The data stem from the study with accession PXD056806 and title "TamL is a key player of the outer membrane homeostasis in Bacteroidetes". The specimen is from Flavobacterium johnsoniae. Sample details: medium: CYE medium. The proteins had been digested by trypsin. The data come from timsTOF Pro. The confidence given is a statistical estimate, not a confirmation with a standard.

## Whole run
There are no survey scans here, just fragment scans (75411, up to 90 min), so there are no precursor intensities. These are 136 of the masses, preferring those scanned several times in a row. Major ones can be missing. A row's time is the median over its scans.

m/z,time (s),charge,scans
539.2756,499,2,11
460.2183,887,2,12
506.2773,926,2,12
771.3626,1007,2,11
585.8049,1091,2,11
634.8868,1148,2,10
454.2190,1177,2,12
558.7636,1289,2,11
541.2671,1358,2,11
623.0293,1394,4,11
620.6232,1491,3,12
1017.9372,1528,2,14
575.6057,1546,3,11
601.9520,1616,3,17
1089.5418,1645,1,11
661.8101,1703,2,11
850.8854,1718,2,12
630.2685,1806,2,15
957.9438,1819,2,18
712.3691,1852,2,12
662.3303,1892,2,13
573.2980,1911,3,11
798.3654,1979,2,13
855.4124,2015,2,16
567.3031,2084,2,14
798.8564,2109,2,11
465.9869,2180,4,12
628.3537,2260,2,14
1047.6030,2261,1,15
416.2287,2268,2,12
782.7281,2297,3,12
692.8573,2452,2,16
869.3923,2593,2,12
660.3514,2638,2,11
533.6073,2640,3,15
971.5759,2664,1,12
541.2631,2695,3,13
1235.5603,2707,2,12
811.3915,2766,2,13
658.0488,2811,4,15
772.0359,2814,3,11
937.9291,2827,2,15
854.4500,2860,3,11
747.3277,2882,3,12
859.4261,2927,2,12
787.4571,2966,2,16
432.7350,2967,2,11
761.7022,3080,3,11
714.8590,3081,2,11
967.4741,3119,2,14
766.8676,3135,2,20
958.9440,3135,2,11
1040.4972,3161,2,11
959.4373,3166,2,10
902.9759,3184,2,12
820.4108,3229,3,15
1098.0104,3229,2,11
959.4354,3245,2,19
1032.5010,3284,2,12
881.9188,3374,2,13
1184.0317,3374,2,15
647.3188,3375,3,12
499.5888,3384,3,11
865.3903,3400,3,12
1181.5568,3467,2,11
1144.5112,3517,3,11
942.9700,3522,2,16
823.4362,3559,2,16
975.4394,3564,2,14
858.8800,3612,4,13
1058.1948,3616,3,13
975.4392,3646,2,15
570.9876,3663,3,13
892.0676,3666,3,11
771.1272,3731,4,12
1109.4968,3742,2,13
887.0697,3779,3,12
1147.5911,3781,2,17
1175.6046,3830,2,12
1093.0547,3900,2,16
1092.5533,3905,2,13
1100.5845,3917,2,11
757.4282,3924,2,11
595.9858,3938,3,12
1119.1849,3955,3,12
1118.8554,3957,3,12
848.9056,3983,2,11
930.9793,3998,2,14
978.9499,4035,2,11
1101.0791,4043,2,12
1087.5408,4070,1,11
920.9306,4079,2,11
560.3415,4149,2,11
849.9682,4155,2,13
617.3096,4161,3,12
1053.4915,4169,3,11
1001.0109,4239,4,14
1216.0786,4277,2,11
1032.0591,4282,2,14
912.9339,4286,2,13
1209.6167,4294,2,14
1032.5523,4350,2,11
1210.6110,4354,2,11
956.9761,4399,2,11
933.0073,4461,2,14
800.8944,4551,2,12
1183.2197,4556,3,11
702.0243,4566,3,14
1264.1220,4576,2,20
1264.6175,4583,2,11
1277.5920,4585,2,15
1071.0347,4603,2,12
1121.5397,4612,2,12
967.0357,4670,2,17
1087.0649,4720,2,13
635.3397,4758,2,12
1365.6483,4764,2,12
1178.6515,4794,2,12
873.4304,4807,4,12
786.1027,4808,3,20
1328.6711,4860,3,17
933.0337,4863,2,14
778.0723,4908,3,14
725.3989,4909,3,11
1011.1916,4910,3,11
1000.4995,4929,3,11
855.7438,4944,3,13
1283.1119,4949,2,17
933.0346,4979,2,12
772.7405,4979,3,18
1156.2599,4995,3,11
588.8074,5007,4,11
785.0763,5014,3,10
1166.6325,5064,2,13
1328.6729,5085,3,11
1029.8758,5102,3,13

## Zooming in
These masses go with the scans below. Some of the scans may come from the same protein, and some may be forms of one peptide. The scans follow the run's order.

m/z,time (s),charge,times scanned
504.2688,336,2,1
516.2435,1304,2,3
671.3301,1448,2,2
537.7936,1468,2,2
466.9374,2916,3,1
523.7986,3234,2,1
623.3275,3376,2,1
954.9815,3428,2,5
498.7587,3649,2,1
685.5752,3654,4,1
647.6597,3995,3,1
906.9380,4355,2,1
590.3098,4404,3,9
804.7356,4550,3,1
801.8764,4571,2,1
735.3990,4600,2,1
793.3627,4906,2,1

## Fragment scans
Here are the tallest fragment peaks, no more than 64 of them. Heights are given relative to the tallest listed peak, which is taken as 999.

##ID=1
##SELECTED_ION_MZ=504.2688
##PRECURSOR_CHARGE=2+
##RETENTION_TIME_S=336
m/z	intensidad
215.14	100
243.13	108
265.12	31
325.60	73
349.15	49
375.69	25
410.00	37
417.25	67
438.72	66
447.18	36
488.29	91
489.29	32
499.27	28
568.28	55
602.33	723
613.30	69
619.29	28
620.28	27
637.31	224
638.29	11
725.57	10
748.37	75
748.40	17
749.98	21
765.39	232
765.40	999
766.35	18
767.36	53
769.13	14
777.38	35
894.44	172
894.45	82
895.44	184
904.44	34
Fragment assignments: 215.14 a2 | 243.13 b2 | 349.15 internal-YNA | 417.25 y3 | 438.72 y7-H2O++ | 488.29 y4 | 602.33 y5 | 748.37 y6-NH3 | 765.40 y6 | 894.45 y7
Assignment: LEYNANRK
Confidence: firm

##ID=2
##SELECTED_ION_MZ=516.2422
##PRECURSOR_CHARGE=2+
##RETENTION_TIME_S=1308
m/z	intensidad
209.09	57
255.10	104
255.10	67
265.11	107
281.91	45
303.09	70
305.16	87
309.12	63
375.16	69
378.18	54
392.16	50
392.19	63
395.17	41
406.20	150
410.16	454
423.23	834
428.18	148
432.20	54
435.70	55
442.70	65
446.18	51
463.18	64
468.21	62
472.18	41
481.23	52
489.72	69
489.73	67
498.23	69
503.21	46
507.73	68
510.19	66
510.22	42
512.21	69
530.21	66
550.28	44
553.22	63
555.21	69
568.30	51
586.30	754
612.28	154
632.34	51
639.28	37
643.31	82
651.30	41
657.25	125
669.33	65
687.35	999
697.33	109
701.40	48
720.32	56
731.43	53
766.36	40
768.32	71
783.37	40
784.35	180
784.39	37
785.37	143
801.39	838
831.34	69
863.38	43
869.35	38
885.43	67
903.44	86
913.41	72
Fragment assignments: 305.16 y2-NH3 | 392.19 y6-H2O++ | 406.20 y3-NH3 | 423.23 y3 | 428.18 b4-H2O | 446.18 b4 | 507.73 p-NH3++ | 586.30 y4 | 669.33 y5-H2O | 687.35 y5 | 783.37 y6-H2O | 801.39 y6
Assignment: ETNTYTFR
Confidence: firm

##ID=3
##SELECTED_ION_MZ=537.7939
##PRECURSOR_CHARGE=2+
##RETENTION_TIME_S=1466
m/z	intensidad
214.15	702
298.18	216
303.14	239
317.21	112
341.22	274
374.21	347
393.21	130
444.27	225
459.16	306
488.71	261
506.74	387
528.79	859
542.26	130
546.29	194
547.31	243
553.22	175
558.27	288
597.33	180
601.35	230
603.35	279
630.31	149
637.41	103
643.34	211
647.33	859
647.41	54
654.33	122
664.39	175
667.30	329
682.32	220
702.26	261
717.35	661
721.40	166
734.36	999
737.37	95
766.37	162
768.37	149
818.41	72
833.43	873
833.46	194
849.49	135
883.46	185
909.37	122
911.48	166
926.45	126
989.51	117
Fragment assignments: 214.15 a2 | 341.22 b3 | 528.79 p-H2O++ | 546.29 y5 | 630.31 y6-NH3 | 643.34 b6 | 647.33 y6 | 717.35 y7-NH3 | 734.36 y7 | 833.43 y8
Assignment: QIVSTNN[Deamidated]GLK
Confidence: good

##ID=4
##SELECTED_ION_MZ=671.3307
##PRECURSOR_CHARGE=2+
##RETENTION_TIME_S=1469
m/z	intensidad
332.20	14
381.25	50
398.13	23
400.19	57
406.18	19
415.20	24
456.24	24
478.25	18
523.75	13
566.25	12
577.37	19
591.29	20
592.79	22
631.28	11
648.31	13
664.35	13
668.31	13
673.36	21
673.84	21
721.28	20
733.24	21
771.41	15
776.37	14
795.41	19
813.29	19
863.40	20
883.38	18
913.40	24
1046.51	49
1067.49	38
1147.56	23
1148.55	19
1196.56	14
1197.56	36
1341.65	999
Fragment assignments: 400.19 b3 | 631.28 b5-NH3 | 648.31 b5 | 776.37 b7 | 795.41 y8 | 863.40 b8 | 1067.49 b10 | 1341.65 p
Assignment: RQDFTAGSFGQK
Confidence: good

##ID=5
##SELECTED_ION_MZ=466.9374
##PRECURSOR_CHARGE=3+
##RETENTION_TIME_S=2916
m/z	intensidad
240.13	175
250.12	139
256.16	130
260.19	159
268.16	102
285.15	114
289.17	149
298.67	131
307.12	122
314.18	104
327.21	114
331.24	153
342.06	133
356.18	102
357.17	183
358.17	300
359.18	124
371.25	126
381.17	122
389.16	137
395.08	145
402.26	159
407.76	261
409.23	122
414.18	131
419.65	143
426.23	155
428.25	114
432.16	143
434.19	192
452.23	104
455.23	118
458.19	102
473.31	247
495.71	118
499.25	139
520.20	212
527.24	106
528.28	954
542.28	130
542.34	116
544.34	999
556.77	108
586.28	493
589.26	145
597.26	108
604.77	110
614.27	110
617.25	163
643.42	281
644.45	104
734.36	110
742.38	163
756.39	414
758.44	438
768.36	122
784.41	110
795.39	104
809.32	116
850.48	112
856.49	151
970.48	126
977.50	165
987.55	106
Fragment assignments: 260.19 y2 | 331.24 y3 | 358.17 internal-KND | 455.23 b9-NH3++ | 458.19 internal-NDID | 473.31 y5 | 528.28 b5 | 542.28 y11-NH3++ | 544.34 y6 | 643.42 y7 | 756.39 b7 | 758.44 y8
Assignment: AVKNDIDVAAAALK
Confidence: firm

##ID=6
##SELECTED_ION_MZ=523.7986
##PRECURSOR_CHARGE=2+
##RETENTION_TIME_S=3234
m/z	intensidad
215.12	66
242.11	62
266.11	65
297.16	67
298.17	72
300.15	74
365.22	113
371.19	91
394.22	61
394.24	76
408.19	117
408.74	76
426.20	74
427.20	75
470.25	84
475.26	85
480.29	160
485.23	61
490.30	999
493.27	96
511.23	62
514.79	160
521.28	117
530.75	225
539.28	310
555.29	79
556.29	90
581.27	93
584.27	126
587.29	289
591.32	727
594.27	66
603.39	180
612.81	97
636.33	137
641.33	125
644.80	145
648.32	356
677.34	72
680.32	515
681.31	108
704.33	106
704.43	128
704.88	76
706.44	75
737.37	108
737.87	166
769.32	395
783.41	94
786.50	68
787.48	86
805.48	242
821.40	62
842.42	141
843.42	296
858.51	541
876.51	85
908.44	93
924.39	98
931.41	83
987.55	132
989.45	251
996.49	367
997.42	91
Fragment assignments: 242.11 b3 | 394.24 y7-H2O++ | 426.20 b5-H2O | 480.29 y9++ | 490.30 y4 | 514.79 p-H2O++ | 539.28 b6-H2O | 603.39 y5 | 636.33 b7-H2O | 704.43 y6 | 783.41 b8-H2O | 787.48 y7-H2O | 805.48 y7 | 858.51 y8-H2O | 876.51 y8
Assignment: ST[Dehydrated]ATTIPFVK
Confidence: tentative
Other contenders: S[Dehydrated]TATTIPFVK (speculative); STAT[Dehydrated]TIPFVK (speculative)

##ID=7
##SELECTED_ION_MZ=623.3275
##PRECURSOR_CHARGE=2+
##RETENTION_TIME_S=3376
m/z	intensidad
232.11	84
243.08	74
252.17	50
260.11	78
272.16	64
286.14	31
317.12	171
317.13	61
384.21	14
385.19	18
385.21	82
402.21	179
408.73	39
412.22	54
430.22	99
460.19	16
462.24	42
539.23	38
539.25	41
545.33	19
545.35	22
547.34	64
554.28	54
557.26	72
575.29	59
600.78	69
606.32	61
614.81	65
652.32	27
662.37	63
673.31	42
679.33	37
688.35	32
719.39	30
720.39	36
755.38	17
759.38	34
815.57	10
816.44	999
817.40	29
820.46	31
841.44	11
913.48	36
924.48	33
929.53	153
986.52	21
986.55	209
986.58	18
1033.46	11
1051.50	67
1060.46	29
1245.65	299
Fragment assignments: 232.11 a2 | 260.11 b2 | 317.13 b3 | 402.21 a4 | 408.73 y8++ | 430.22 b4 | 547.34 y5 | 557.26 internal-PGDSLS | 614.81 p-NH3++ | 662.37 y6 | 719.39 y7 | 816.44 y8 | 929.53 y9 | 986.55 y10 | 1245.65 p
Assignment: C[Carbamidomethyl]VGIPGDSLSIK
Confidence: firm

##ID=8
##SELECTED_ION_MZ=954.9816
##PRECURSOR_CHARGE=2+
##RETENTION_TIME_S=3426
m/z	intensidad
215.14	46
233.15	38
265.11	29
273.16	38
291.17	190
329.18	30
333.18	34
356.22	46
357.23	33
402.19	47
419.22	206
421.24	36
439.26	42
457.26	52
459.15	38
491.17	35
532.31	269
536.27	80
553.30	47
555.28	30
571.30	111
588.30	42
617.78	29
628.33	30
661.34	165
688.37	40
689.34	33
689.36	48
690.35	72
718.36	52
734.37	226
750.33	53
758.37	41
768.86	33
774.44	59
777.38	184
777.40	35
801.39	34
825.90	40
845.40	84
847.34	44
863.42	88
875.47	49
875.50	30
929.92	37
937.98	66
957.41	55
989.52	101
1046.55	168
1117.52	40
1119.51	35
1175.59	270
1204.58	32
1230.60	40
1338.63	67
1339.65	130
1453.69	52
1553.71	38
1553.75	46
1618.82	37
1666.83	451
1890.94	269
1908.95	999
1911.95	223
Fragment assignments: 215.14 a2 | 273.16 y3-H2O | 291.17 y3 | 329.18 internal-ITN | 356.22 b3 | 402.19 y4-NH3 | 419.22 y4 | 439.26 b4-H2O | 457.26 b4 | 532.31 y5 | 553.30 b5-H2O | 571.30 b5 | 588.30 y11++ | 661.34 y6 | 734.37 b6 | 768.86 y14-NH3++ | 774.44 y7 | 777.38 y14++ | 845.40 b7-H2O | 863.42 b7 | 875.47 y8 | 989.52 y9 | 1046.55 y10 | 1117.52 b10-H2O | 1175.59 y11 | 1230.60 b11-H2O | 1338.63 y12 | 1553.75 y14 | 1618.82 b14 | 1666.83 y15 | 1908.95 p
Assignment: EIITNYEGNTLELQGSK
Confidence: firm

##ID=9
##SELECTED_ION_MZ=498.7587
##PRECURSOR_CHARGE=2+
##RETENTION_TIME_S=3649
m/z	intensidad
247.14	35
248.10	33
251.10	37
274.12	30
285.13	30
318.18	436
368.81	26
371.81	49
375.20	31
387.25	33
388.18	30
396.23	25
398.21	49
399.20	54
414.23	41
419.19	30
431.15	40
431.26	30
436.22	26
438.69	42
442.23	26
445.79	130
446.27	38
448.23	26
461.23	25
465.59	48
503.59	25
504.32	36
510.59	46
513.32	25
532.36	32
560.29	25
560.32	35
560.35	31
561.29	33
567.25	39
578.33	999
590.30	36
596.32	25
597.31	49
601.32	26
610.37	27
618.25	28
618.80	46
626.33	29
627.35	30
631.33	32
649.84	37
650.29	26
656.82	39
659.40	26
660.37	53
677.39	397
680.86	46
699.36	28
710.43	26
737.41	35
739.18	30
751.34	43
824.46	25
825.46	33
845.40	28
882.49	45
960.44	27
Fragment assignments: 318.18 y3 | 375.20 internal-FIN | 414.23 y4-NH3 | 419.19 b4 | 431.26 y4 | 578.33 y5 | 660.37 y6-NH3 | 677.39 y6 | 824.46 y7
Assignment: DGFVFINGK
Confidence: firm

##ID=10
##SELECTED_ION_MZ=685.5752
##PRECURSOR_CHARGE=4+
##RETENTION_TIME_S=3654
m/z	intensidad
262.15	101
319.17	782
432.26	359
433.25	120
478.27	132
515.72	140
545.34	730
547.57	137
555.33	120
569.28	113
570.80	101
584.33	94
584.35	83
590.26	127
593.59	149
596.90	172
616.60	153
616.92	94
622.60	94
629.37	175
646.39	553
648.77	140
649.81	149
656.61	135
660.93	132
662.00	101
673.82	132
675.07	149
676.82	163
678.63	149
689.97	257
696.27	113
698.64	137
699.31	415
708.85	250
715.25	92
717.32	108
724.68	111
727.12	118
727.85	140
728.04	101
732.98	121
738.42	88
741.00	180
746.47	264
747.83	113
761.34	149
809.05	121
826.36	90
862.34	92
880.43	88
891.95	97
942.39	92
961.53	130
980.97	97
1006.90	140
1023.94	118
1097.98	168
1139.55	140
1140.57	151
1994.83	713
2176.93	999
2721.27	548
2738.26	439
Fragment assignments: nothing assigned
Assignment: unidentified

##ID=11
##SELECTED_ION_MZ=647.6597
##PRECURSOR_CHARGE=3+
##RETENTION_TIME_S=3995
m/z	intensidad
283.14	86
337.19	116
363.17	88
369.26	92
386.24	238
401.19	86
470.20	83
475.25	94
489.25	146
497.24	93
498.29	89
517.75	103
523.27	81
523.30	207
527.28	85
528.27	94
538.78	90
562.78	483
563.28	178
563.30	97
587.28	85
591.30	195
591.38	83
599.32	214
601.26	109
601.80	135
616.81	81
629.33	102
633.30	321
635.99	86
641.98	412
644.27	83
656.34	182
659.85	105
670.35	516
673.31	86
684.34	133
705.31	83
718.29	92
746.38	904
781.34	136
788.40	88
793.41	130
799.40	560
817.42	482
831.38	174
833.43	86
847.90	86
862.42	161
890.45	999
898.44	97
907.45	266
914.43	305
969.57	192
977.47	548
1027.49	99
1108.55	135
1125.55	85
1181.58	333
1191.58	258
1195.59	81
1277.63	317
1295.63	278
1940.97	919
Fragment assignments: 363.17 internal-AFSG | 386.24 y4 | 489.25 y9++ | 517.75 b9-NH3++ | 523.30 y5 | 562.78 y10++ | 633.30 b5 | 641.98 p-NH3+++ | 746.38 b6 | 799.40 b7-H2O | 817.42 b7 | 833.43 y7 | 862.42 b15++ | 890.45 y8 | 898.44 y16-NH3++ | 977.47 y9 | 1108.55 b10 | 1195.59 y11 | 1940.97 p
Assignment: KNNFELAFSGYFHPAAK
Confidence: firm
Further peaks fit a co-eluting peptide: NGPLDEATFFGK, 2+, precursor 648.32. Ions: 497.24 b5 | 599.32 y5 | 670.35 y6 | 914.43 y8 | 1181.58 y11

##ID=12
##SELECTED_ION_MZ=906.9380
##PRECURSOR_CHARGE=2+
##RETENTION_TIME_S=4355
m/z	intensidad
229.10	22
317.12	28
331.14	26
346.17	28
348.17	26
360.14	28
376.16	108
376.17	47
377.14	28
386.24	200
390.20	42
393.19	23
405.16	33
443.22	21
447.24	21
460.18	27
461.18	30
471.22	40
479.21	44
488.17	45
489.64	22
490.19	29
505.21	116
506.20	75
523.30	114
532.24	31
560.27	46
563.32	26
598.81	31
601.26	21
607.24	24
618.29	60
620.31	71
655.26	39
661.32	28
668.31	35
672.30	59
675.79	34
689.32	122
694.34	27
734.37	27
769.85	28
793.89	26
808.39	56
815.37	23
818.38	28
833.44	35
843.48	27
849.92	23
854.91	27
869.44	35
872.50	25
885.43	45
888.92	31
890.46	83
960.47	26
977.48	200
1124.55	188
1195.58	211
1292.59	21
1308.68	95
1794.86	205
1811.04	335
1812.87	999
Compared with scan 11, this peptide measures about 128.10 Da lighter. Shared peaks include scan 11's y4, y5, y7, y8, y9 and y11. Moved by the same mass: scan 11's b5 to 505.21 (b4 here), b6 to 618.29 (b5 here), b7 to 689.32 (b6 here).
Fragment assignments: 348.17 a3 | 376.16 b3 | 386.24 y4 | 488.17 b4-NH3 | 505.21 b4 | 523.30 y5 | 601.26 b5-NH3 | 618.29 b5 | 672.30 b6-NH3 | 689.32 b6 | 818.38 b7-H2O | 833.44 y7 | 849.92 y15++ | 890.46 y8 | 960.47 y9-NH3 | 977.48 y9 | 1124.55 y10 | 1195.58 y11 | 1308.68 y12 | 1812.87 p
Assignment: NNFELAFSGYFHPAAK
Confidence: firm

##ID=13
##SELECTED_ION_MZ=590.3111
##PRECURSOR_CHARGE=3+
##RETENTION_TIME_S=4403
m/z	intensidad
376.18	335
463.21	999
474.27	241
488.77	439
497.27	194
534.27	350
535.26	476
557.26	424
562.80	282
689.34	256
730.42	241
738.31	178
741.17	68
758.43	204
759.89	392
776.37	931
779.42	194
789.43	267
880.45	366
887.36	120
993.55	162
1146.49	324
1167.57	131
Fragment assignments: 497.27 b8++ | 689.34 b12-NH3++ | 776.37 y7 | 880.45 b7 | 993.55 b8
Assignment: YTILM[Oxidation]NKLQDSAVEK
Confidence: tentative

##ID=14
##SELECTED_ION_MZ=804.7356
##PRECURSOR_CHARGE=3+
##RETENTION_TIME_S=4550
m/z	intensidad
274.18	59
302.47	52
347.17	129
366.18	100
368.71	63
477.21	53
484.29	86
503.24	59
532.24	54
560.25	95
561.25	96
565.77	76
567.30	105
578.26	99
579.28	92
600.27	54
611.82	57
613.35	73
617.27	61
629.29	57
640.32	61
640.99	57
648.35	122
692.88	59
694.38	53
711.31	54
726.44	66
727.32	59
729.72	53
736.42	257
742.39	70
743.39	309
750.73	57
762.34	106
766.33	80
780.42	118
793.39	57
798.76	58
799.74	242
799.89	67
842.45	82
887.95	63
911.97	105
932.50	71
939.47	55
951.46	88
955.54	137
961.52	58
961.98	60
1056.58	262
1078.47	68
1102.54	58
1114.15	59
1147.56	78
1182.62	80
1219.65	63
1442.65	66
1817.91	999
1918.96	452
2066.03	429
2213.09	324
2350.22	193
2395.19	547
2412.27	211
Fragment assignments: 347.17 b3 | 366.18 internal-AFF | 477.21 b4-NH3 | 484.29 y4 | 578.26 b5-NH3 | 743.39 y6 | 793.39 b7 | 842.45 y7 | 951.46 y17-NH3++ | 955.54 y8 | 1056.58 y9 | 1219.65 y10 | 1817.91 y16 | 1918.96 y17 | 2066.03 y18 | 2213.09 y19
Assignment: QAFFTPTEDGVYTIVMQHTVK
Confidence: firm

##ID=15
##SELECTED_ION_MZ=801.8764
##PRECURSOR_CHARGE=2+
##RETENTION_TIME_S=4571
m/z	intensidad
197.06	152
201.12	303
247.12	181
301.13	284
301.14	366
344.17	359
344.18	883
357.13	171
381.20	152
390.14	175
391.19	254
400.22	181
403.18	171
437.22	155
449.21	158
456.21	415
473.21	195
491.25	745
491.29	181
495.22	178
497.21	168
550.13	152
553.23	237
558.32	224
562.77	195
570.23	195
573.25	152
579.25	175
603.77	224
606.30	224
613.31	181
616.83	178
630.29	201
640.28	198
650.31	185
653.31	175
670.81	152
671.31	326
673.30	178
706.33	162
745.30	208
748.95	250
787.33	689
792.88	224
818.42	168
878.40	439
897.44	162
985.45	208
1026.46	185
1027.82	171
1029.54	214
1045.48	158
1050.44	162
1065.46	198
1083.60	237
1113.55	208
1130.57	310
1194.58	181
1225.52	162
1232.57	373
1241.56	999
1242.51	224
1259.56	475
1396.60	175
Fragment assignments: 344.18 y3 | 357.13 b4-NH3 | 456.21 b5-NH3 | 491.25 y4 | 792.88 p-H2O++ | 878.40 y8-H2O | 1241.56 b12-H2O | 1259.56 b12
Assignment: QSTGVFSAGYNFPID
Confidence: tentative

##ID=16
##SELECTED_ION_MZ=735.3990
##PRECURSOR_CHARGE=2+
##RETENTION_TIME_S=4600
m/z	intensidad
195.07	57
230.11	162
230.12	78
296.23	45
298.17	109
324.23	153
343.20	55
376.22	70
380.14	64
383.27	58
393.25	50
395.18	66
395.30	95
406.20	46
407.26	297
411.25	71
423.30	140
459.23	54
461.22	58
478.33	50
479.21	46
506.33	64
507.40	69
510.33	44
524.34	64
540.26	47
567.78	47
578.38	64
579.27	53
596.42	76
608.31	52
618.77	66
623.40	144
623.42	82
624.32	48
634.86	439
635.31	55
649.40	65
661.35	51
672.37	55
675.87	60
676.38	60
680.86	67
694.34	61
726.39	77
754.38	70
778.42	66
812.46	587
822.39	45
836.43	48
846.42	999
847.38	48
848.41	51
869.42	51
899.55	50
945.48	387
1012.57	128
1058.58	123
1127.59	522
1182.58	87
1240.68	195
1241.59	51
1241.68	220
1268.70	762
Fragment assignments: 230.12 b2 | 343.20 b3 | 376.22 internal-VYI | 407.26 y3 | 479.21 internal-DTVY | 649.40 y5 | 675.87 y11-H2O++ | 726.39 p-H2O++ | 812.46 y6 | 1012.57 y8 | 1127.59 y9 | 1240.68 y10 | 1241.68 y10 iso1
Assignment: TQLDTVYIEFLK
Confidence: firm
Further peaks fit a co-eluting peptide: SLPLLVPMSEVAGR, 2+, precursor 734.91. Ions: 298.17 b3 | 524.34 b5 | 846.42 y8 | 945.48 y9 | 1268.70 y12

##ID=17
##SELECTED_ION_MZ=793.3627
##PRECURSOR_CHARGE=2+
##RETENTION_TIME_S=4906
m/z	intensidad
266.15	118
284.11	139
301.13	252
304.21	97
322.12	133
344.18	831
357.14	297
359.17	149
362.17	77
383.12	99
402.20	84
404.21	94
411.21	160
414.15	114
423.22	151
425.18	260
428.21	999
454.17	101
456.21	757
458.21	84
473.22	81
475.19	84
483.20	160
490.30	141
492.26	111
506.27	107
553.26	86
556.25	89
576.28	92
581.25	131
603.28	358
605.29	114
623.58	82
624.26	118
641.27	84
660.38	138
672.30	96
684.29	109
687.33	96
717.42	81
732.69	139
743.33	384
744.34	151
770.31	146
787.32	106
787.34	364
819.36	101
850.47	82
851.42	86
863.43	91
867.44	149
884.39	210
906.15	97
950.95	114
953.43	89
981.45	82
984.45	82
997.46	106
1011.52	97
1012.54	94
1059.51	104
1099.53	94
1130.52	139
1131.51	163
Fragment assignments: 344.18 y3 | 357.14 b4 | 359.17 internal-NFP | 425.18 internal-YNF | 428.21 a5 | 456.21 b5 | 603.28 b6 | 605.29 y5 | 672.30 b7-H2O | 1130.52 y10
Assignment: [Gln->pyro-Glu]-QSTGVFSAGYNFPID
Confidence: good

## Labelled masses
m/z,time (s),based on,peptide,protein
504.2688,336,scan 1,LEYNANRK,Signal peptidase I (A5FNI1)
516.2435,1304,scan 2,ETNTYTFR,Signal peptidase I (A5FNI1)
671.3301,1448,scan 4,RQDFTAGSFGQK,Starch-binding associating with outer membrane (A0A1M5S7F2)
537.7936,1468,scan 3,QIVSTNN[Deamidated]GLK,WavE lipopolysaccharide synthesis (A5FN41)
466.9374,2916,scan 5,AVKNDIDVAAAALK,2-isopropylmalate synthase (A0A1M5ST16)
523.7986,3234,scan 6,ST[Dehydrated]ATTIPFVK (site uncertain),mraY
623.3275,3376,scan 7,C[Carbamidomethyl]VGIPGDSLSIK,Signal peptidase I (A5FNI1)
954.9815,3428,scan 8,EIITNYEGNTLELQGSK,Signal peptidase I (A5FNI1)
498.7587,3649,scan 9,DGFVFINGK,Signal peptidase I (A5FNI1)
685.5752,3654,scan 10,no label,-
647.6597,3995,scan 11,KNNFELAFSGYFHPAAK,Outer membrane protein beta-barrel domain-containing protein (A5FJ38)
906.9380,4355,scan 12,NNFELAFSGYFHPAAK,Outer membrane protein beta-barrel domain-containing protein (A5FJ38)
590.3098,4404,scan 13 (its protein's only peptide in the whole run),YTILM[Oxidation]NKLQDSAVEK (uncertain),"DUF4365 domain-containing protein (A0A1M5QSM7), if the peptide is right (rests on one peptide)"
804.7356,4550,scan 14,QAFFTPTEDGVYTIVMQHTVK,Peptidase family M1 possible nickel uptake system protein (A5FHK8)
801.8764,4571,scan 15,QSTGVFSAGYNFPID (uncertain),"Outer membrane protein beta-barrel domain-containing protein (A5FJ38), if the peptide is right"
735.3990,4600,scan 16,TQLDTVYIEFLK,2-isopropylmalate synthase (A0A1M5ST16)
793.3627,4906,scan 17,[Gln->pyro-Glu]-QSTGVFSAGYNFPID,Outer membrane protein beta-barrel domain-containing protein (A5FJ38)

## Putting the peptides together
- Scans 1, 2, 7, 8 and 9: 5 peptides of Signal peptidase I (Fjoh_0206, A5FNI1). These scans cover residues 108-115, 255-275, 394-410 and 417-424 of its 517 residues.
- Scans 5 and 16: 2 peptides of 2-isopropylmalate synthase (SAMN05444388_110121, A0A1M5ST16). These scans cover residues 77-90 and 351-362 of its 391 residues.
- Scans 11, 12 and 17: 3 peptides of Outer membrane protein beta-barrel domain-containing protein (Fjoh_1745, A5FJ38). These scans cover residues 167-198 of its 198 residues. Scan 15 may belong here too.